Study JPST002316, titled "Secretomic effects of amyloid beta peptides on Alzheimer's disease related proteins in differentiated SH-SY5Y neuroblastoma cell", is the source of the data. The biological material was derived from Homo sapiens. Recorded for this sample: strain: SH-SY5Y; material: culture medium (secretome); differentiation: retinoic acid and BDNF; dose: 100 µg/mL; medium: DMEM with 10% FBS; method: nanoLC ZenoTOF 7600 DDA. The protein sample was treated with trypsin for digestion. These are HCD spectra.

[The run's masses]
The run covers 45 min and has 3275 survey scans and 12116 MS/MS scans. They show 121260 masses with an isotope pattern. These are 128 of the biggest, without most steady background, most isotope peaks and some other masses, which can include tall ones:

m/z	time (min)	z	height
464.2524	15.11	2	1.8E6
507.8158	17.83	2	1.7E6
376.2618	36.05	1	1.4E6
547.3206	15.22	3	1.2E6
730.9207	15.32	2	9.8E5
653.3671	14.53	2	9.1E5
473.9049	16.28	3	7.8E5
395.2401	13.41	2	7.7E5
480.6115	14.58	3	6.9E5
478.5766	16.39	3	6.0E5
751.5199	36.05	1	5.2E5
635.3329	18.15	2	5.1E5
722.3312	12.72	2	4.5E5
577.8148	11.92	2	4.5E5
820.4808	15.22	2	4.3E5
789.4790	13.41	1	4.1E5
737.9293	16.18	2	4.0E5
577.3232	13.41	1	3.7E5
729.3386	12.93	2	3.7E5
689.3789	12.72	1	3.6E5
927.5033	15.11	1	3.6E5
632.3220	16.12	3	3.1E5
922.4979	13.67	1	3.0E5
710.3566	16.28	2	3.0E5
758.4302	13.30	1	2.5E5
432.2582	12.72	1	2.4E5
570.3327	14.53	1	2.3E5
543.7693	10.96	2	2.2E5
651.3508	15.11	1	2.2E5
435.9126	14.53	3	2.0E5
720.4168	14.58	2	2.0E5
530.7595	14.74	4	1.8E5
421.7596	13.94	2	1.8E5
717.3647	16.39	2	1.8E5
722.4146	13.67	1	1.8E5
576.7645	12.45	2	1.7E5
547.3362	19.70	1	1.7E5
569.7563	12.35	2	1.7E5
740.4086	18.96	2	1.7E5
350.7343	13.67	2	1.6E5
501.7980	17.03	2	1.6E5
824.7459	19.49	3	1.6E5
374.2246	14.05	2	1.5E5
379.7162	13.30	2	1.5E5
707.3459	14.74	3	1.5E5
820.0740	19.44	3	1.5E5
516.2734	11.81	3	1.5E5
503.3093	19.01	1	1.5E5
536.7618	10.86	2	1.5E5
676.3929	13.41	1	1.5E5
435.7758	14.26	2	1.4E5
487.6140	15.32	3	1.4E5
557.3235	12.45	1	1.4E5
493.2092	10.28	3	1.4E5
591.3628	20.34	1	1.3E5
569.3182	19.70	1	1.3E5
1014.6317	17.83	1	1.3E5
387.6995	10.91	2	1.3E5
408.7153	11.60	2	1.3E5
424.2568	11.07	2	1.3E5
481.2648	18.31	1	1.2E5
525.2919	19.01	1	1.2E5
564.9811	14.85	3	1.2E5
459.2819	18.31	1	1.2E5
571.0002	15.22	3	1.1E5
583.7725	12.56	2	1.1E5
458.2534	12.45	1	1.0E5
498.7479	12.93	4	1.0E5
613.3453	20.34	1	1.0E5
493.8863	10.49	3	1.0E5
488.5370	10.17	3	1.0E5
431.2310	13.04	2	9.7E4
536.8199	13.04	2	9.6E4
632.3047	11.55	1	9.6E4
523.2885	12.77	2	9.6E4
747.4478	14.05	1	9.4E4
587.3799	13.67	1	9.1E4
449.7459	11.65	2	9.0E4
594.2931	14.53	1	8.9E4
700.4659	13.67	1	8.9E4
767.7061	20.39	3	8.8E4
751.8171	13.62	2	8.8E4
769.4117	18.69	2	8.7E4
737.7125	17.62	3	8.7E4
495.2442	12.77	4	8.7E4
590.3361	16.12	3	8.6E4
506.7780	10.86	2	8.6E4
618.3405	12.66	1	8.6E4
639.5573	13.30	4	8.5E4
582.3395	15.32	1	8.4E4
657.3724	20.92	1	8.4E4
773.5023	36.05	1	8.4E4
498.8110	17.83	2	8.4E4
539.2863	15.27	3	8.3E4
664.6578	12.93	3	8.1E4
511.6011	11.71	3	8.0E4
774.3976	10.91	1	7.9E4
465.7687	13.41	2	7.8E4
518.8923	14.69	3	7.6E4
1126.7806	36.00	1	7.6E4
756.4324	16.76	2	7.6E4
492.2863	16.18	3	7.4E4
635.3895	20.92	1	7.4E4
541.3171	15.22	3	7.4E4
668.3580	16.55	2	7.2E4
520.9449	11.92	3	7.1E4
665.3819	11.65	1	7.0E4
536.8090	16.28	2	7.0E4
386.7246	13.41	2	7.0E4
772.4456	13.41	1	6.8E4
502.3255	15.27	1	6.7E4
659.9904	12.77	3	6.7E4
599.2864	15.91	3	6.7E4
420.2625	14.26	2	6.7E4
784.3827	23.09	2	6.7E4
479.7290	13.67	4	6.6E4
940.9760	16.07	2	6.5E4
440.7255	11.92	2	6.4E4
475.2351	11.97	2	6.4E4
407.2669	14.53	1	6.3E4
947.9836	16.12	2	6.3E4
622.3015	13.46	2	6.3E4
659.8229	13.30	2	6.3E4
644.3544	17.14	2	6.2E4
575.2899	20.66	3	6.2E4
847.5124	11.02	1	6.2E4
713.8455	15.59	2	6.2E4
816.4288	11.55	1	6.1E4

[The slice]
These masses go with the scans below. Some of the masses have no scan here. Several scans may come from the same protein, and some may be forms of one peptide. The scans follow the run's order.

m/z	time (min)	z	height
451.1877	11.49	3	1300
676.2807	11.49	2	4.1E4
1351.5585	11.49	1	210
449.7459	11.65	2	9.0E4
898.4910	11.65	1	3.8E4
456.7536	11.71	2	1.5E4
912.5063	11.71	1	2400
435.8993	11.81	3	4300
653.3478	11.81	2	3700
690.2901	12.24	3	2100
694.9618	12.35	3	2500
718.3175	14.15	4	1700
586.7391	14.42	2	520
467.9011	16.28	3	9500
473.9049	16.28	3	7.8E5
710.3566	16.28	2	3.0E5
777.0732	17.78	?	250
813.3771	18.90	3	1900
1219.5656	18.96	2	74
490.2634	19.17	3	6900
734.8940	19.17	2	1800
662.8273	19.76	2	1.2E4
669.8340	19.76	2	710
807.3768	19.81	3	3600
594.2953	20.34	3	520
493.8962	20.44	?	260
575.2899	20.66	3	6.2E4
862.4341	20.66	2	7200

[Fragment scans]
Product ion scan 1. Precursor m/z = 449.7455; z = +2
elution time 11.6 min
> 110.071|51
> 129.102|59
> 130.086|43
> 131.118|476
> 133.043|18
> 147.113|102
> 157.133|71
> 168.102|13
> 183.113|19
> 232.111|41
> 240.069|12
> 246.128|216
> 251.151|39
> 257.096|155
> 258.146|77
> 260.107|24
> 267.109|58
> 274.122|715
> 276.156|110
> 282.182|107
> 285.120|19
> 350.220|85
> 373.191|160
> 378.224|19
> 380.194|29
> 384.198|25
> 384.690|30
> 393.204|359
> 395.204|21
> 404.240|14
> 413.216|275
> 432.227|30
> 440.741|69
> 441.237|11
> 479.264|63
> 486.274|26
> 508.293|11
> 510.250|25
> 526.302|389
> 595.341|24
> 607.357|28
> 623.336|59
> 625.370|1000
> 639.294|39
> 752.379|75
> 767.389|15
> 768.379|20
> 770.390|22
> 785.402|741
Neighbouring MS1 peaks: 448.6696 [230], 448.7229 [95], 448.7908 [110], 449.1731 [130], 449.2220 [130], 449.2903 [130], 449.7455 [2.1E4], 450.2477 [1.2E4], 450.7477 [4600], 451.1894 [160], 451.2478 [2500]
First choice: LC(cam)VLHEK
Estimated confidence: 0.99
Matched peaks: y1 147.113, y2 276.156, y3 413.216, y4 526.302, y5 625.370, y6 785.402, y6²⁺ 393.204, b2 274.122, b3 373.191, b4 486.274, b5 623.336, b6 752.379, y1-H2O 129.102, y1-NH3 130.086, y2-H2O 258.146, y3-H2O 395.204, y4-H2O 508.293, y5-H2O 607.357, y6-H2O 767.389, y6-NH3 768.379, y6-H2O²⁺ 384.198, y6-NH3²⁺ 384.690, a2 246.128, a5 595.341, parent-H2O²⁺ 440.741, parent-NH3²⁺ 441.237, int C(cam)V-CO 232.111, int LH 251.151, int C(cam)V 260.107, int HE 267.109, int VLH 350.220, int LHE 380.194, int VLHE 479.264, int C(cam)VLH 510.250, imm H 110.071, imm C(cam) 133.043

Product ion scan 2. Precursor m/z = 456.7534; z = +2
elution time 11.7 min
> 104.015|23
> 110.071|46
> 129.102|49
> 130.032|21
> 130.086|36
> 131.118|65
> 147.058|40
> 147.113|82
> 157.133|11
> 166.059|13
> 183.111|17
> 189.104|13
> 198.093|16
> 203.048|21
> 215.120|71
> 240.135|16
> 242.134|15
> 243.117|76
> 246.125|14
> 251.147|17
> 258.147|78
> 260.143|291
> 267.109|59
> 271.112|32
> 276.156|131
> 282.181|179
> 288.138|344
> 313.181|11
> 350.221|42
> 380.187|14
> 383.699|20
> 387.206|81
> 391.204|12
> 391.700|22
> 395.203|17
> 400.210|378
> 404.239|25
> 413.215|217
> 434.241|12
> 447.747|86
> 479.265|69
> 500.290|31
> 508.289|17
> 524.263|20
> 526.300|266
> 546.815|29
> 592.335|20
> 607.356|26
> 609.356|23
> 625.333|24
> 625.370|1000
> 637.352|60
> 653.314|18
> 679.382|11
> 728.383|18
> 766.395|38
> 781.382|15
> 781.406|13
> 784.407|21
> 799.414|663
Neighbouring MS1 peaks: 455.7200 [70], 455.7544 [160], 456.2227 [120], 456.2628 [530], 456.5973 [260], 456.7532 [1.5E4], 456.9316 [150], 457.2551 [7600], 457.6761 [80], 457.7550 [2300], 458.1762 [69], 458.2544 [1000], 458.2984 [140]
Compared with scan 1, this peptide measures about 14.02 Da heavier. Shared peaks include that scan's y1, y2, y3, y4 and y5. Shifted by that mass: that scan's b2 to 288.138, b3 to 387.206, b4 to 500.290, b5 to 637.352, b6 to 766.395.
First choice: LC(pam)VLHEK
Estimated confidence: 0.90
Matched peaks: y1 147.113, y2 276.156, y3 413.215, y4 526.300, y5 625.370, y6 799.414, y6²⁺ 400.210, b2 288.138, b3 387.206, b4 500.290, b5 637.352, b6 766.395, b6²⁺ 383.699, y1-H2O 129.102, y1-NH3 130.086, y2-H2O 258.147, y3-H2O 395.203, y4-H2O 508.289, y5-H2O 607.356, y6-H2O 781.406, y6-H2O²⁺ 391.204, y6-NH3²⁺ 391.700, a2 260.143, a5 609.356, parent-H2O²⁺ 447.747, int HE 267.109, int VLH 350.221, int VLHE 479.265, int C(pam)VLH 524.263, imm H 110.071

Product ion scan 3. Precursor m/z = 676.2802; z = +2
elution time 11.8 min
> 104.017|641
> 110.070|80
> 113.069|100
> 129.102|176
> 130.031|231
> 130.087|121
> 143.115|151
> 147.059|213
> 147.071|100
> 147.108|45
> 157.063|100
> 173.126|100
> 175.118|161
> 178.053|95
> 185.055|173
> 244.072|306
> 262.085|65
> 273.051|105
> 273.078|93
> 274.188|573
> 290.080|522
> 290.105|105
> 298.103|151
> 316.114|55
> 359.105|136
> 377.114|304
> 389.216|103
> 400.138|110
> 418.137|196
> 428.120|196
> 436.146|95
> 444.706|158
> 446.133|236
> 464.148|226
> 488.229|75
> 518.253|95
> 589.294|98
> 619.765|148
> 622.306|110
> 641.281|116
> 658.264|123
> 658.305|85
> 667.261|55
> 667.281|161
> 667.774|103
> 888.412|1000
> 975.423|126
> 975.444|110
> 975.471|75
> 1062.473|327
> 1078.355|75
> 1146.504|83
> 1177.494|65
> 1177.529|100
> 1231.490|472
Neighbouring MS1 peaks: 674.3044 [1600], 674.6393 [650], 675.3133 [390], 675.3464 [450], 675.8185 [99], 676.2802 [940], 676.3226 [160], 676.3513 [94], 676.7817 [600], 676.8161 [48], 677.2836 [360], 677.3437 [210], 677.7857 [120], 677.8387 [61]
First choice: C(pam)DSSPDSAEDVR
Estimated confidence: 0.90
Matched peaks: y1 175.118, y2 274.188, y3 389.216, y4 518.253, y5 589.294, y8 888.412, y8²⁺ 444.706, y9 975.444, y9²⁺ 488.229, y10 1062.473, y11 1177.494, b2 290.080, b3 377.114, b4 464.148, b10 1078.355, y6-H2O 658.305, b3-H2O 359.105, b4-H2O 446.133, a1 147.059, a2 262.085, parent-H2O²⁺ 667.261, parent-NH3²⁺ 667.774, int AED-H2O 298.103, int AED 316.114

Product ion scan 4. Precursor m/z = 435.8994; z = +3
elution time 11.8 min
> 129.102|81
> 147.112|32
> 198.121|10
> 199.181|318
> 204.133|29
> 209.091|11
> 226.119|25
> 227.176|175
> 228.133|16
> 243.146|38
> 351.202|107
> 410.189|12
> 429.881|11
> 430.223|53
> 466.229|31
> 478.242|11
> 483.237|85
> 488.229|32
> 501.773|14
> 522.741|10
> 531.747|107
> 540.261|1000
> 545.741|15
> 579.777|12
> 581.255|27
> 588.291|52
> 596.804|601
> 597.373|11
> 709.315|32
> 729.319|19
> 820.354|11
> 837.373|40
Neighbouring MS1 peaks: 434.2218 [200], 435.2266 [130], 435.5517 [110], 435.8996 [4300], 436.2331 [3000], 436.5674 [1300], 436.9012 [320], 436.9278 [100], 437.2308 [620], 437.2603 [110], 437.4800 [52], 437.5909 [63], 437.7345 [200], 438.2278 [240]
First choice: ILNKQQDDFGK
Estimated confidence: 0.99
Matched peaks: y1 147.112, y2 204.133, y3 351.202, y4 466.229, y5 581.255, y6 709.315, y7 837.373, y8²⁺ 483.237, y9²⁺ 540.261, y10²⁺ 596.804, b2 227.176, b5 597.373, b8²⁺ 478.242, y1-H2O 129.102, y7-NH3 820.354, y7-H2O²⁺ 410.189, y9-NH3²⁺ 531.747, y10-NH3²⁺ 588.291, a2 199.181, parent-NH3³⁺ 430.223, int LN 228.133, int NK 243.146

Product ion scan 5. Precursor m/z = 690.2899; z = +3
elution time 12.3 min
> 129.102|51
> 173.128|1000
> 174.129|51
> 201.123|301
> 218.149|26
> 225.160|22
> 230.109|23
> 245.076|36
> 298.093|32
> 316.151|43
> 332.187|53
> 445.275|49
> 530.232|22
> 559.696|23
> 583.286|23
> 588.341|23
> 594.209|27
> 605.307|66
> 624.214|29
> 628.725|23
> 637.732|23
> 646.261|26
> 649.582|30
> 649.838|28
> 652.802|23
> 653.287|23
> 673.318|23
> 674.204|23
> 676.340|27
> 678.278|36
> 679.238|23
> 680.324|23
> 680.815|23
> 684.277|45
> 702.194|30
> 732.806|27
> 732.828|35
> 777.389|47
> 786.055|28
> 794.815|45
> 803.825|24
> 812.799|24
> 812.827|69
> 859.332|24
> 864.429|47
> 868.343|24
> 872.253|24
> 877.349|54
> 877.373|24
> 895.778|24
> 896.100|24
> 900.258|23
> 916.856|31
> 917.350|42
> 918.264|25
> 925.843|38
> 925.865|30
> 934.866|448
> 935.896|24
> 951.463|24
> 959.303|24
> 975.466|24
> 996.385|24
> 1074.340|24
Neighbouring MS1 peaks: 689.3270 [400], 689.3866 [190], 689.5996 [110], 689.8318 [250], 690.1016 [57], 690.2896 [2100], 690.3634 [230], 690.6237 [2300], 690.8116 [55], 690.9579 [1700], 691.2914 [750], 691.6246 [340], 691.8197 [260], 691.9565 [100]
First choice: SLDEC(cam)C(cam)HSESSTAC(cam)LNAK
Estimated confidence: 0.99
Matched peaks: y2 218.149, y3 332.187, y4 445.275, y5 605.307, y6 676.340, y7 777.389, y8 864.429, y9 951.463, y12²⁺ 652.802, y13²⁺ 732.806, y14²⁺ 812.827, y15²⁺ 877.349, y16²⁺ 934.866, b2 201.123, b3 316.151, b9²⁺ 559.696, b14²⁺ 812.799, y1-H2O 129.102, y14-H2O²⁺ 803.825, y15-H2O²⁺ 868.343, y16-H2O²⁺ 925.865, b10-H2O²⁺ 594.209, b11-H2O²⁺ 637.732, b16-H2O²⁺ 917.350, a2 173.128, parent-H2O³⁺ 684.277, int DE 245.076

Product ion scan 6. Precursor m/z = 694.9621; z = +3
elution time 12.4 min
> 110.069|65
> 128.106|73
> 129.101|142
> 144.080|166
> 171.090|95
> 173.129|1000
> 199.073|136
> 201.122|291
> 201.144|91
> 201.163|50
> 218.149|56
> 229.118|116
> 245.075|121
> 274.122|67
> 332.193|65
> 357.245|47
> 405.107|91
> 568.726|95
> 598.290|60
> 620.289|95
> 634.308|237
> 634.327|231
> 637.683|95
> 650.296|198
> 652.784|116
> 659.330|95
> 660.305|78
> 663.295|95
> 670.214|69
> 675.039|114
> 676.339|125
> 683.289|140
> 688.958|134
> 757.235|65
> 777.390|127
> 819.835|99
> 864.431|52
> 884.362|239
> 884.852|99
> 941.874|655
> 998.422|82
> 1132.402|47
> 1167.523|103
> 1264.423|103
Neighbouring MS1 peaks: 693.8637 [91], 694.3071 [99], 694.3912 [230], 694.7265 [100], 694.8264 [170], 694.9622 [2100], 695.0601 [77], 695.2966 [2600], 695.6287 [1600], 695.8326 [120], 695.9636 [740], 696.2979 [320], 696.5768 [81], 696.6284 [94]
Compared with scan 5, the neutral mass is about 14.02 Da heavier. Recurring here: that scan's b2, y2, y3, y6, y7 and y8. Moved by the same mass, divided by the ion's charge: scan 5's y14²⁺ to 819.835, y15²⁺ to 884.362, y16²⁺ to 941.874.
First choice: SLDEC(pam)C(cam)HSESSTAC(cam)LNAK
Estimated confidence: 0.75
Matched peaks: y2 218.149, y3 332.193, y6 676.339, y7 777.390, y8 864.431, y11 1167.523, y14²⁺ 819.835, y15²⁺ 884.362, y16²⁺ 941.874, y17²⁺ 998.422, b2 201.122, b9 1132.402, y1-H2O 129.101, y6-NH3 659.330, a2 173.129, parent-H2O³⁺ 688.958, int LD 229.118, int DE 245.075, int C(cam)L 274.122, imm H 110.069

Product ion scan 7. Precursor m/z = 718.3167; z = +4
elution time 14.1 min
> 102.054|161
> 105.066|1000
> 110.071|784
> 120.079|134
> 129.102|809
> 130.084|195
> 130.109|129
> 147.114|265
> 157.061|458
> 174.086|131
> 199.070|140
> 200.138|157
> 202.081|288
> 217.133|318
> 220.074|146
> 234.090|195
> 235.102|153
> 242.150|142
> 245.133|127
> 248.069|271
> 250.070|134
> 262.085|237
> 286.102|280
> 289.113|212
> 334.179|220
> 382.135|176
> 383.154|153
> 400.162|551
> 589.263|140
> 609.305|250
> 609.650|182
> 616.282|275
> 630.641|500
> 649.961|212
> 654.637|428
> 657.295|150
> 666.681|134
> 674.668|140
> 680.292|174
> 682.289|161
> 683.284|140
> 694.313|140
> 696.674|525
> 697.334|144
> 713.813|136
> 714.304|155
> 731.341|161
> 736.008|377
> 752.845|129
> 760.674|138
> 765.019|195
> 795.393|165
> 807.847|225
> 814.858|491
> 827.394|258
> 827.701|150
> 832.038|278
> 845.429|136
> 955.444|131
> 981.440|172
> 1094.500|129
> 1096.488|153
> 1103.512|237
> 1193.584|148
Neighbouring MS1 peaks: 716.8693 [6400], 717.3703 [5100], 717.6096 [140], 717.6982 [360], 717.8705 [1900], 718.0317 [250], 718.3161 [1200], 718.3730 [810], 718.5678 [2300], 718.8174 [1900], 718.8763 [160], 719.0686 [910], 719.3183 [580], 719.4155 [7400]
First choice: SC(cam)ESNSPFPVHPGTPEC(cam)C(pam)THEGLEK
Estimated confidence: 0.30
Matched peaks: y1 147.114, y14²⁺ 814.858, y15³⁺ 589.263, y17²⁺ 981.440, y17³⁺ 654.637, y19²⁺ 1103.512, y19³⁺ 736.008, y20³⁺ 765.019, y22³⁺ 832.038, b2 248.069, y1-H2O 129.102, y7-H2O 795.393, y19-H2O²⁺ 1094.500, a2 220.074, parent-H2O⁴⁺ 713.813, int SNS 289.113, imm E 102.054, imm H 110.071, imm F 120.079

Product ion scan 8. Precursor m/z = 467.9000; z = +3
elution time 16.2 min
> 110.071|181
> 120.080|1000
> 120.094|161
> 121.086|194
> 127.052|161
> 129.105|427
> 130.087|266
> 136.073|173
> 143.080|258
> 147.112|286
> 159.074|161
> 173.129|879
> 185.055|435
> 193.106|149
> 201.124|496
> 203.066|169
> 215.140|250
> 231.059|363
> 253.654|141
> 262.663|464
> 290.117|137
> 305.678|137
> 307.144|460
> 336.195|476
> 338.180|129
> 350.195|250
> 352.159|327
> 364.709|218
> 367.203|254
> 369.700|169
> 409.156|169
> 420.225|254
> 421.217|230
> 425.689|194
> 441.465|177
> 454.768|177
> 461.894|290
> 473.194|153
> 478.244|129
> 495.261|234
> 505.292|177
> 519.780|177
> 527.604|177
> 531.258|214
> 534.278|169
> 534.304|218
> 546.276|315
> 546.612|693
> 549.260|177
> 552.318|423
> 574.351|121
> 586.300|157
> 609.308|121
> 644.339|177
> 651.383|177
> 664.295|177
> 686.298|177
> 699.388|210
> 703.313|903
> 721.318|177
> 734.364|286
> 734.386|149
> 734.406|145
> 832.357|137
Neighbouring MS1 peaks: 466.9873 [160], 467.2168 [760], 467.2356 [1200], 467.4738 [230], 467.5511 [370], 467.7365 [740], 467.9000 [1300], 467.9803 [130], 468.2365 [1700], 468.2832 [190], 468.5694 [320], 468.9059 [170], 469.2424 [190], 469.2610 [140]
First choice: SLHTLFGDE(-h2o)LC(cam)K
Estimated confidence: 0.40
Other possibilities: SLHTLFGD(-h2o)ELC(cam)K - 0.25; SLHT(-h2o)LFGDELC(cam)K - 0.15
The fragments leave the site open.
Matched peaks under the best match: y1 147.112, y2 307.144, y3 420.225, y4 531.258, y6 703.313, y6²⁺ 352.159, y7²⁺ 425.689, b2 201.124, b3 338.180, b5 552.318, b6 699.388, b6²⁺ 350.195, y1-NH3 130.087, y2-NH3 290.117, y7-H2O 832.357, b4-H2O 421.217, b5-H2O 534.304, b7-H2O²⁺ 369.700, a2 173.129, parent-H2O³⁺ 461.894, int TL 215.140, imm H 110.071, imm F 120.080

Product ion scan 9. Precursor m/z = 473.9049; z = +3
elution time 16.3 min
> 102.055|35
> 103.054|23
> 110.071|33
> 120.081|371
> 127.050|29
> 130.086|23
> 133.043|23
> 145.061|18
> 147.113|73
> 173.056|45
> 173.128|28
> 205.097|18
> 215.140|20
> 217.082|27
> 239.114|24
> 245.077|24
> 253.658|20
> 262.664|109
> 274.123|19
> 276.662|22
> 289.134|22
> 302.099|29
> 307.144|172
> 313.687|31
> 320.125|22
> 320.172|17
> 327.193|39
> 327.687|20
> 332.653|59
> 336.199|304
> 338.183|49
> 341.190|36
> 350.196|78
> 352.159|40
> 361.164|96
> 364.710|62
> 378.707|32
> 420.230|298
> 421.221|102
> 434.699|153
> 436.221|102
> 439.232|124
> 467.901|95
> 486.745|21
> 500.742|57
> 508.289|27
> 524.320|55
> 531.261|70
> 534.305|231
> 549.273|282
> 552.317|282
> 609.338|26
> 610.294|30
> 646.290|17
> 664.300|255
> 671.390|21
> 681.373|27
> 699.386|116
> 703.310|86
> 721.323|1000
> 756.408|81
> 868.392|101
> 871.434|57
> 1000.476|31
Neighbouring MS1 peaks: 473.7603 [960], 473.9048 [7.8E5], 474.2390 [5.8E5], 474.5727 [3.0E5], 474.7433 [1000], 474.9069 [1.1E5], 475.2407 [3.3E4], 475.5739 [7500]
First choice: SLHTLFGDELC(cam)K
Estimated confidence: 0.99
Matched peaks: y1 147.113, y2 307.144, y3 420.230, y4 549.273, y5 664.300, y5²⁺ 332.653, y6 721.323, y6²⁺ 361.164, y7 868.392, y7²⁺ 434.699, y10²⁺ 610.294, b3 338.183, b4 439.232, b5 552.317, b5²⁺ 276.662, b6 699.386, b6²⁺ 350.196, b7 756.408, b7²⁺ 378.707, b8 871.434, b8²⁺ 436.221, b9 1000.476, b9²⁺ 500.742, y1-NH3 130.086, y2-H2O 289.134, y4-H2O 531.261, y5-H2O 646.290, y6-H2O 703.310, y6-H2O²⁺ 352.159, b3-H2O 320.172, b4-H2O 421.221, b5-H2O 534.305, b6-H2O 681.373, b6-H2O²⁺ 341.190, a2 173.128, a5 524.320, a6 671.390, parent-H2O³⁺ 467.901, int GD-CO 145.061, int GD 173.056, int FG 205.097, int TL 215.140, int DE-CO 217.082, int HT 239.114, int DE 245.077, int LC(cam) 274.123, int GDE 302.099, int FGD 320.125, imm E 102.055, imm H 110.071, imm F 120.081, imm C(cam) 133.043

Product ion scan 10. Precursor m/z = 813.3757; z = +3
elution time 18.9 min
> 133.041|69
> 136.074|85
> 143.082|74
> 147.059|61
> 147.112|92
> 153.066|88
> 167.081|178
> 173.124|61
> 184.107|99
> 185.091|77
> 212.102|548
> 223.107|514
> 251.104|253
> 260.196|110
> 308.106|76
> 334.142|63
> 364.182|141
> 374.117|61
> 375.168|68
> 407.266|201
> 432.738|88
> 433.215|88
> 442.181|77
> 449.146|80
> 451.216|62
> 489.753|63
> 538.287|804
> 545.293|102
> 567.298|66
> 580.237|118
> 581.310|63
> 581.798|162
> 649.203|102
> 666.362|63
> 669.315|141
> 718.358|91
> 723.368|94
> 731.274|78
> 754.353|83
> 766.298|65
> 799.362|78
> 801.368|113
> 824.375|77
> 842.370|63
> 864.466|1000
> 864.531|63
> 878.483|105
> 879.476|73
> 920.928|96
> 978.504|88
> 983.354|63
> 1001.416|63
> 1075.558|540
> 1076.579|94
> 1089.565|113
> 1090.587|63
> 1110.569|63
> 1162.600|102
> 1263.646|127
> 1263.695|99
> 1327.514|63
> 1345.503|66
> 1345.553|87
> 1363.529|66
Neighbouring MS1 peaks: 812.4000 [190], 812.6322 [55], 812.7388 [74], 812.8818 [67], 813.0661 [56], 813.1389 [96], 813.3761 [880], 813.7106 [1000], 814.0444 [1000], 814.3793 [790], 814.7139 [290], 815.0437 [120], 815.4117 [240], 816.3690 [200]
First choice: SYLSM(ox)VGSC(cam)C(pam)TSPNPTVC(cam)FLK
Estimated confidence: 0.90
Matched peaks: y1 147.112, y2 260.196, y3 407.266, y4 567.298, y5 666.362, y7 864.466, y7²⁺ 432.738, y8 978.504, y8²⁺ 489.753, y9 1075.558, y9²⁺ 538.287, y10 1162.600, y10²⁺ 581.798, y11 1263.646, y13²⁺ 799.362, y16²⁺ 920.928, b2 251.104, b3 364.182, b4 451.216, b7 754.353, b9 1001.416, b12 1363.529, b4-H2O 433.215, b5-H2O 580.237, b12-H2O 1345.503, a2 223.107, int SP-H2O 167.081, int PN-CO 184.107, int SP 185.091, int PN 212.102, int C(cam)F 308.106, int SM(ox)V 334.142, int PTVC(cam)FL 718.358, imm Y 136.074

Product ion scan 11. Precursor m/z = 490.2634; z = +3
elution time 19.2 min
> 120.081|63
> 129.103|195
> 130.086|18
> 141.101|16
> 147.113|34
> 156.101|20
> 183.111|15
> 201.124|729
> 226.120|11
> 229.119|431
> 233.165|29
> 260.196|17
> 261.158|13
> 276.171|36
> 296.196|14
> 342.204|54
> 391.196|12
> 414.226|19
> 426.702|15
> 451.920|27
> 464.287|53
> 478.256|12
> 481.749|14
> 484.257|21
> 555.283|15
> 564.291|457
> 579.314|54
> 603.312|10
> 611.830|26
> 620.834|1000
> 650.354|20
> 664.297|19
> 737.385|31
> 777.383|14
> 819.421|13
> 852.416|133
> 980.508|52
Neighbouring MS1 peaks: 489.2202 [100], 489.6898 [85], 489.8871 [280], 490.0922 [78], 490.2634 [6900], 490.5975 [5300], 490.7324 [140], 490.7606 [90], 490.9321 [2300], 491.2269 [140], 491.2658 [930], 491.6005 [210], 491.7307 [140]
First choice: DLLFKDSADGFLK
Estimated confidence: 0.99
Matched peaks: y1 147.113, y2 260.196, y4 464.287, y5 579.314, y6 650.354, y7 737.385, y8 852.416, y8²⁺ 426.702, y9 980.508, y10²⁺ 564.291, y11²⁺ 620.834, y11³⁺ 414.226, y12³⁺ 451.920, b2 229.119, b3 342.204, b7 819.421, y1-H2O 129.103, y1-NH3 130.086, y9-H2O²⁺ 481.749, y10-H2O²⁺ 555.283, y11-H2O²⁺ 611.830, a2 201.124, parent-H2O³⁺ 484.257, int LF-CO 233.165, int LF 261.158, int FK 276.171, int FKD 391.196, imm F 120.081

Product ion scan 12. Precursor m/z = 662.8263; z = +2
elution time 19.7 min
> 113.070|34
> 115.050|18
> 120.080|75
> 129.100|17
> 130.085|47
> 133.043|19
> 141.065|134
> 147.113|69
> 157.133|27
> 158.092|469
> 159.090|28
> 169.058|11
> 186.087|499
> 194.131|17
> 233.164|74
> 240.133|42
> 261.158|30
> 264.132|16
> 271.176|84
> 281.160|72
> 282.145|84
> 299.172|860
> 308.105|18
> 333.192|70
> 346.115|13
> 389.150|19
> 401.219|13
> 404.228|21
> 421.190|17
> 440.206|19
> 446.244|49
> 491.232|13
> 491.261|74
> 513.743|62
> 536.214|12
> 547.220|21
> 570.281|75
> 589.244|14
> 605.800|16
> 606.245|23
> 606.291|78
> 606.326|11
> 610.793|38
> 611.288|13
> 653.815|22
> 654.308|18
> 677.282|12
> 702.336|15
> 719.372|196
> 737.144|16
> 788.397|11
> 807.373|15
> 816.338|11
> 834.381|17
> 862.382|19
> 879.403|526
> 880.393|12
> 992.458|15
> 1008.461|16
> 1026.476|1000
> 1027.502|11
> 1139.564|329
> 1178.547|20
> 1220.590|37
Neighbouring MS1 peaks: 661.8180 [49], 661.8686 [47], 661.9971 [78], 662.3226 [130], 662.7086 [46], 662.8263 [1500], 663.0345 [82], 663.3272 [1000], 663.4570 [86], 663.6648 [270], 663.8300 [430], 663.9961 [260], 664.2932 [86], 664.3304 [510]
First choice: NALFC(cam)LDSAWK
Estimated confidence: 0.99
Matched peaks: y1 147.113, y2 333.192, y3 404.228, y4 491.261, y5 606.291, y6 719.372, y7 879.403, y7²⁺ 440.206, y8 1026.476, y8²⁺ 513.743, y9 1139.564, y9²⁺ 570.281, y10²⁺ 605.800, b2 186.087, b3 299.172, b4 446.244, b7 834.381, b9 992.458, b10 1178.547, y1-NH3 130.085, y7-NH3 862.382, y8-H2O 1008.461, b2-NH3 169.058, b3-H2O 281.160, b3-NH3 282.145, b5-NH3 589.244, b6-NH3 702.336, a2 158.092, a3 271.176, parent-H2O²⁺ 653.815, parent-NH3²⁺ 654.308, int LF-CO 233.164, int LF 261.158, int FC(cam) 308.105, int C(cam)LD 389.150, int LFC(cam) 421.190, int FC(cam)LD 536.214, imm F 120.080, imm C(cam) 133.043, imm W 159.090

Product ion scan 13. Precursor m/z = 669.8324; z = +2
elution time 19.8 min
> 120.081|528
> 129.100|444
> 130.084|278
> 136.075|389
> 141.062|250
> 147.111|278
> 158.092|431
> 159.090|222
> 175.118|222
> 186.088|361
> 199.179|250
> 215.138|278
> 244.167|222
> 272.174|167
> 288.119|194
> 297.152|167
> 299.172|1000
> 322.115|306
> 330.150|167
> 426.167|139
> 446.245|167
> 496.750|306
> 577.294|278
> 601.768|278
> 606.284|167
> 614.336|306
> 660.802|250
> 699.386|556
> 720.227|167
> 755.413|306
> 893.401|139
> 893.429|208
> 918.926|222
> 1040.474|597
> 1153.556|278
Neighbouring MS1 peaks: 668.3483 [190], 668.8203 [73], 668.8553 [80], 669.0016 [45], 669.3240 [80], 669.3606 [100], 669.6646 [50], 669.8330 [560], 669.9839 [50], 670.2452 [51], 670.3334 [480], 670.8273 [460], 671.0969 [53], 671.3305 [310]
Relative to scan 12, this peptide measures about 14.01 Da heavier. The peaks in common include that scan's b2, b3, b4, y1 and y5. Moved by the same mass, divided by the ion's charge: that scan's y7 to 893.429, y8 to 1040.474, y9 to 1153.556, y9²⁺ to 577.294.
First choice: NALFC(pam)LDSAWK
Estimated confidence: 0.60
Other possibilities: NALFC(cam)LESAWK - 0.10
Another sequence also explains some of the peaks.
Matched peaks under the best match: y1 147.111, y5 606.284, y7 893.429, y8 1040.474, y9 1153.556, y9²⁺ 577.294, b2 186.088, b3 299.172, b4 446.245, y1-NH3 130.084, a2 158.092, imm F 120.081, imm W 159.090

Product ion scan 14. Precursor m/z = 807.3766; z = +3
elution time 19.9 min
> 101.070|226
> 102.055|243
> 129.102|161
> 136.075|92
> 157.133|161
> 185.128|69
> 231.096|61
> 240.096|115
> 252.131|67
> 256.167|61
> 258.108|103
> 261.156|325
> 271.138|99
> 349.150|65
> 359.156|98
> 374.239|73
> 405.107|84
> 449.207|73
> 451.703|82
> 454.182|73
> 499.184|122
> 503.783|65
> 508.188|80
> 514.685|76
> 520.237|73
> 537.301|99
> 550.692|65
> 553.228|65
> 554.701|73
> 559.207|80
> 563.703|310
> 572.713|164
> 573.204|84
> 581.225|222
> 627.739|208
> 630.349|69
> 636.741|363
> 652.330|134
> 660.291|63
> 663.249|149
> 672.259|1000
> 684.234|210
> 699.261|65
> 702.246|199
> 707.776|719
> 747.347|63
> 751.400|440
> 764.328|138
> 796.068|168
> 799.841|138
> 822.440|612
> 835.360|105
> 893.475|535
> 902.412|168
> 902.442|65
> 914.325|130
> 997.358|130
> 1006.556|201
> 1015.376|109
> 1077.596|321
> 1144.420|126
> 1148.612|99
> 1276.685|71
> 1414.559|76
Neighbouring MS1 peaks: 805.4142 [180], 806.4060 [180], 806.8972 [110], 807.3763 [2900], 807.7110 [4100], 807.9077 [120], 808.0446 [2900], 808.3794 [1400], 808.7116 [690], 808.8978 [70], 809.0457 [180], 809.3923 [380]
First choice: unassigned

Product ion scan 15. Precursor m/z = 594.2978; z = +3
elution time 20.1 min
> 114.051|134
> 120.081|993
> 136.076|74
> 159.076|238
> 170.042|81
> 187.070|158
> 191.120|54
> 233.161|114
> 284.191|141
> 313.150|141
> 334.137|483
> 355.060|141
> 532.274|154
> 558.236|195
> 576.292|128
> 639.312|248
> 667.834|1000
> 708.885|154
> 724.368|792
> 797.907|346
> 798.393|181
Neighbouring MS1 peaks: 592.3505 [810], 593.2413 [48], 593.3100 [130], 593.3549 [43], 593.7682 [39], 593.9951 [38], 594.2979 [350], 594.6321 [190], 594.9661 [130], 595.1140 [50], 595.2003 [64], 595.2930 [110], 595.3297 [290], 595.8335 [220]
First choice: DAFLGSFLYE(cam)YSRR
Estimated confidence: 0.35
Matched peaks: y9²⁺ 639.312, y10²⁺ 667.834, y11²⁺ 724.368, y12²⁺ 797.907, b2 187.070, b3 334.137, a2 159.076, imm F 120.081, imm Y 136.076

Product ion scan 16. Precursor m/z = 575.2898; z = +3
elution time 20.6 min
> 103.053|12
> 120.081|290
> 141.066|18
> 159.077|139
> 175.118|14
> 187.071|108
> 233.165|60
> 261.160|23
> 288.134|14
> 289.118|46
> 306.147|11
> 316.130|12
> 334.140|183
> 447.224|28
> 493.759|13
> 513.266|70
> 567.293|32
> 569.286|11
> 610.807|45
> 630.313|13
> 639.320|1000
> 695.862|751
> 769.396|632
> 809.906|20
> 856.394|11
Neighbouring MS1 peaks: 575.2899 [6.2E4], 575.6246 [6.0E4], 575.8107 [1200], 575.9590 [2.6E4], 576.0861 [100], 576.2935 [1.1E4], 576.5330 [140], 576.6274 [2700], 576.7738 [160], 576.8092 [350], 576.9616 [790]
First choice: DAFLGSFLYEYSRR
Estimated confidence: 0.99
Matched peaks: y1 175.118, y7²⁺ 493.759, y8²⁺ 567.293, y9²⁺ 610.807, y10²⁺ 639.320, y11²⁺ 695.862, y12²⁺ 769.396, y12³⁺ 513.266, b2 187.071, b3 334.140, b4 447.224, y6-NH3 856.394, y10-H2O²⁺ 630.313, b3-H2O 316.130, a2 159.077, a3 306.147, parent-H2O³⁺ 569.286, int FL-CO 233.165, int FL 261.160, imm F 120.081

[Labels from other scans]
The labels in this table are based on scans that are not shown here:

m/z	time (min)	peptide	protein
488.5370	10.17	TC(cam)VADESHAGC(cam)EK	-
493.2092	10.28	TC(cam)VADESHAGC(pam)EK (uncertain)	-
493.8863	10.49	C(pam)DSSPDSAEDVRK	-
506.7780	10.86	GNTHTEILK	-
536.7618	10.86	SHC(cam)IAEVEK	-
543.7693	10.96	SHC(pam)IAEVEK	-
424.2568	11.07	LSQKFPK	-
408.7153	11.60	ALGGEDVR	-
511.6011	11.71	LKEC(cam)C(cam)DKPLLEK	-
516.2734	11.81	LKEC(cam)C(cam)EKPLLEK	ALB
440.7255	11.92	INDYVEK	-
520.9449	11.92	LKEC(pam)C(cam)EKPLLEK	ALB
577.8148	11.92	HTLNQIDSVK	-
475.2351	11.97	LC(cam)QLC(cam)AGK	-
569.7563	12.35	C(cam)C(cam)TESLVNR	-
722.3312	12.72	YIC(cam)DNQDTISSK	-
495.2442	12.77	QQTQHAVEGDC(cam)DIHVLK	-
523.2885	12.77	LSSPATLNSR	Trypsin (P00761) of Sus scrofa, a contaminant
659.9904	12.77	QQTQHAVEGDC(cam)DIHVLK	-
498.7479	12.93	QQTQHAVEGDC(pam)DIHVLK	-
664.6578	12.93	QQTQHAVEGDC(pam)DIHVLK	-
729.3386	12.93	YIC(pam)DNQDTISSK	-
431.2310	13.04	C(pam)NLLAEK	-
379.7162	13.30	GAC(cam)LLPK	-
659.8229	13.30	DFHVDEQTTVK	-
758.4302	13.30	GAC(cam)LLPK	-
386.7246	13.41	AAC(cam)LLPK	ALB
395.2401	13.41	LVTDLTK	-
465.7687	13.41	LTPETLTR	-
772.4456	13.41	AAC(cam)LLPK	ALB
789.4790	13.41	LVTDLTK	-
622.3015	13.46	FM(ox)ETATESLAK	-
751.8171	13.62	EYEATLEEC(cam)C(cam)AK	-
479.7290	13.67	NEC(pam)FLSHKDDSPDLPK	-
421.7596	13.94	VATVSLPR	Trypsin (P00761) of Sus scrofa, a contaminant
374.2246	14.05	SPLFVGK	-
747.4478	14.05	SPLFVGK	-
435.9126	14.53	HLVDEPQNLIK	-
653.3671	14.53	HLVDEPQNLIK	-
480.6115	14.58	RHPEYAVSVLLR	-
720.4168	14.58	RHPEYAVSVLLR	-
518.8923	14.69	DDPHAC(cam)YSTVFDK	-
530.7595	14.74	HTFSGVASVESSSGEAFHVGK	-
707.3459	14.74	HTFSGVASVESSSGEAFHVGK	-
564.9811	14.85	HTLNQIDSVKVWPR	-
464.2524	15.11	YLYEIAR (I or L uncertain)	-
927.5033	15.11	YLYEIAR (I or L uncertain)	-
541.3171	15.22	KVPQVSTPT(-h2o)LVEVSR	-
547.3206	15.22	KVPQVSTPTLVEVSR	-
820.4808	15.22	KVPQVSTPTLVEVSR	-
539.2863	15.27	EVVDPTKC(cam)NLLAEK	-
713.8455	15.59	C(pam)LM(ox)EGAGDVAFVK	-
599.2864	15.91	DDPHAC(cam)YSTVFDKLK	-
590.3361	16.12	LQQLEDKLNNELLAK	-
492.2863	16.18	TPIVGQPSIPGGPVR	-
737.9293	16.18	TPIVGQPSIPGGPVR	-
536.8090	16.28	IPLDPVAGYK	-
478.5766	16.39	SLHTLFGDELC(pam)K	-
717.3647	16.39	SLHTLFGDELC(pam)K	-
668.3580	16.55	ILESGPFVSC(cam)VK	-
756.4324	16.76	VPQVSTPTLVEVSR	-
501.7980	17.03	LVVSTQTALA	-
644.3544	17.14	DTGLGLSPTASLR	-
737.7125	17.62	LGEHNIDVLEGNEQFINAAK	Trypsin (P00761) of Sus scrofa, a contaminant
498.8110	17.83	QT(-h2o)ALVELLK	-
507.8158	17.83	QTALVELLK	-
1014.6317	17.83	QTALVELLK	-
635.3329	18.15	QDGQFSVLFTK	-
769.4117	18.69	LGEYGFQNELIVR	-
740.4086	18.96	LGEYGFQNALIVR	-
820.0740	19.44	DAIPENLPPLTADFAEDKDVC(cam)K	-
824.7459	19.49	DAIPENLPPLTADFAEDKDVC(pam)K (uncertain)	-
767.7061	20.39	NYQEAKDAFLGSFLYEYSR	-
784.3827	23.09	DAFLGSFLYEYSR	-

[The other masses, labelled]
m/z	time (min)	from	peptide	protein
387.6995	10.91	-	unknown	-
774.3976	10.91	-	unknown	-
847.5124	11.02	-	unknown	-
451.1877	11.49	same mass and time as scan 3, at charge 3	C(pam)DSSPDSAEDVR	-
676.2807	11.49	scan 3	C(pam)DSSPDSAEDVR	-
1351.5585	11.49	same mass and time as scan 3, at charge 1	C(pam)DSSPDSAEDVR	-
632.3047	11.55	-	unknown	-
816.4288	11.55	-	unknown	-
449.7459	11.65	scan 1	LC(cam)VLHEK	-
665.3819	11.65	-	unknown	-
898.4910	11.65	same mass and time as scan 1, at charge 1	LC(cam)VLHEK	-
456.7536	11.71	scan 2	LC(pam)VLHEK	-
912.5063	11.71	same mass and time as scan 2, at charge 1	LC(pam)VLHEK	-
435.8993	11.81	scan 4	ILNKQQDDFGK	-
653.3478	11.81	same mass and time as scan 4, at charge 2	ILNKQQDDFGK	-
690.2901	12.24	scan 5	SLDEC(cam)C(cam)HSESSTAC(cam)LNAK	-
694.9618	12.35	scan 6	SLDEC(pam)C(cam)HSESSTAC(cam)LNAK (uncertain)	-
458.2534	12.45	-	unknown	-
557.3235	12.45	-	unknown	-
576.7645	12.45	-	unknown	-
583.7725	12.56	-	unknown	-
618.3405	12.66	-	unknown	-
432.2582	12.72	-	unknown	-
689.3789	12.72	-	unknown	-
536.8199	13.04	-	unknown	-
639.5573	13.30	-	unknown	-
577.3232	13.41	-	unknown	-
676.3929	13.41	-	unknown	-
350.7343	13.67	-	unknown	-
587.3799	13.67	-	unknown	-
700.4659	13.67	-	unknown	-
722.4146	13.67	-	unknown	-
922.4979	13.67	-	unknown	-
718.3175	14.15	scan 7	SC(cam)ESNSPFPVHPGTPEC(cam)C(pam)THEGLEK (only a guess)	-
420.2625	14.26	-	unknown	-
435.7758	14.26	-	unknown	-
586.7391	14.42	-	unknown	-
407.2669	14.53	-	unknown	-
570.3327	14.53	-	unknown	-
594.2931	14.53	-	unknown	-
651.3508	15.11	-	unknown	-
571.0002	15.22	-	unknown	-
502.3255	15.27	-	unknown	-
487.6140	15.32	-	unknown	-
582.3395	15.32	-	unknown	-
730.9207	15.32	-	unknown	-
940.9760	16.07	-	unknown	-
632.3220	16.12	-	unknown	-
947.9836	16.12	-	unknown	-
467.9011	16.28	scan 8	SLHTLFGDE(-h2o)LC(cam)K (only a guess)	-
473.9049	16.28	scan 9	SLHTLFGDELC(cam)K	-
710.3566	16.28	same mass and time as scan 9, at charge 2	SLHTLFGDELC(cam)K	-
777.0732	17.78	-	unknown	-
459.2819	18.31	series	probably an ethoxylated polymer, in a series with steps of C2H4O	-
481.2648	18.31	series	probably an ethoxylated polymer, in a series with steps of C2H4O	-
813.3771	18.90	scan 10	SYLSM(ox)VGSC(cam)C(pam)TSPNPTVC(cam)FLK	-
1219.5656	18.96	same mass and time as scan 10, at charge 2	SYLSM(ox)VGSC(cam)C(pam)TSPNPTVC(cam)FLK	-
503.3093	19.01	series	probably an ethoxylated polymer, in a series with steps of C2H4O	-
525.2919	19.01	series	probably an ethoxylated polymer, in a series with steps of C2H4O	-
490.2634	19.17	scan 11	DLLFKDSADGFLK	-
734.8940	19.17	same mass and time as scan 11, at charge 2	DLLFKDSADGFLK	-
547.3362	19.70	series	probably an ethoxylated polymer, in a series with steps of C2H4O	-
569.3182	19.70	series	probably an ethoxylated polymer, in a series with steps of C2H4O	-
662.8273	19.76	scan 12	NALFC(cam)LDSAWK	-
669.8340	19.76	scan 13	NALFC(pam)LDSAWK (uncertain)	-
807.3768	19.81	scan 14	unknown	-
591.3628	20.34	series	probably an ethoxylated polymer, in a series with steps of C2H4O	-
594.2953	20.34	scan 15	DAFLGSFLYE(cam)YSRR (only a guess)	-
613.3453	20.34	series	probably an ethoxylated polymer, in a series with steps of C2H4O	-
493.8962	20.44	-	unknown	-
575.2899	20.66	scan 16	DAFLGSFLYEYSRR	-
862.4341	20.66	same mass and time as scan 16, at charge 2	DAFLGSFLYEYSRR	-
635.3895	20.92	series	probably an ethoxylated polymer, in a series with steps of C2H4O	-
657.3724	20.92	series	probably an ethoxylated polymer, in a series with steps of C2H4O	-
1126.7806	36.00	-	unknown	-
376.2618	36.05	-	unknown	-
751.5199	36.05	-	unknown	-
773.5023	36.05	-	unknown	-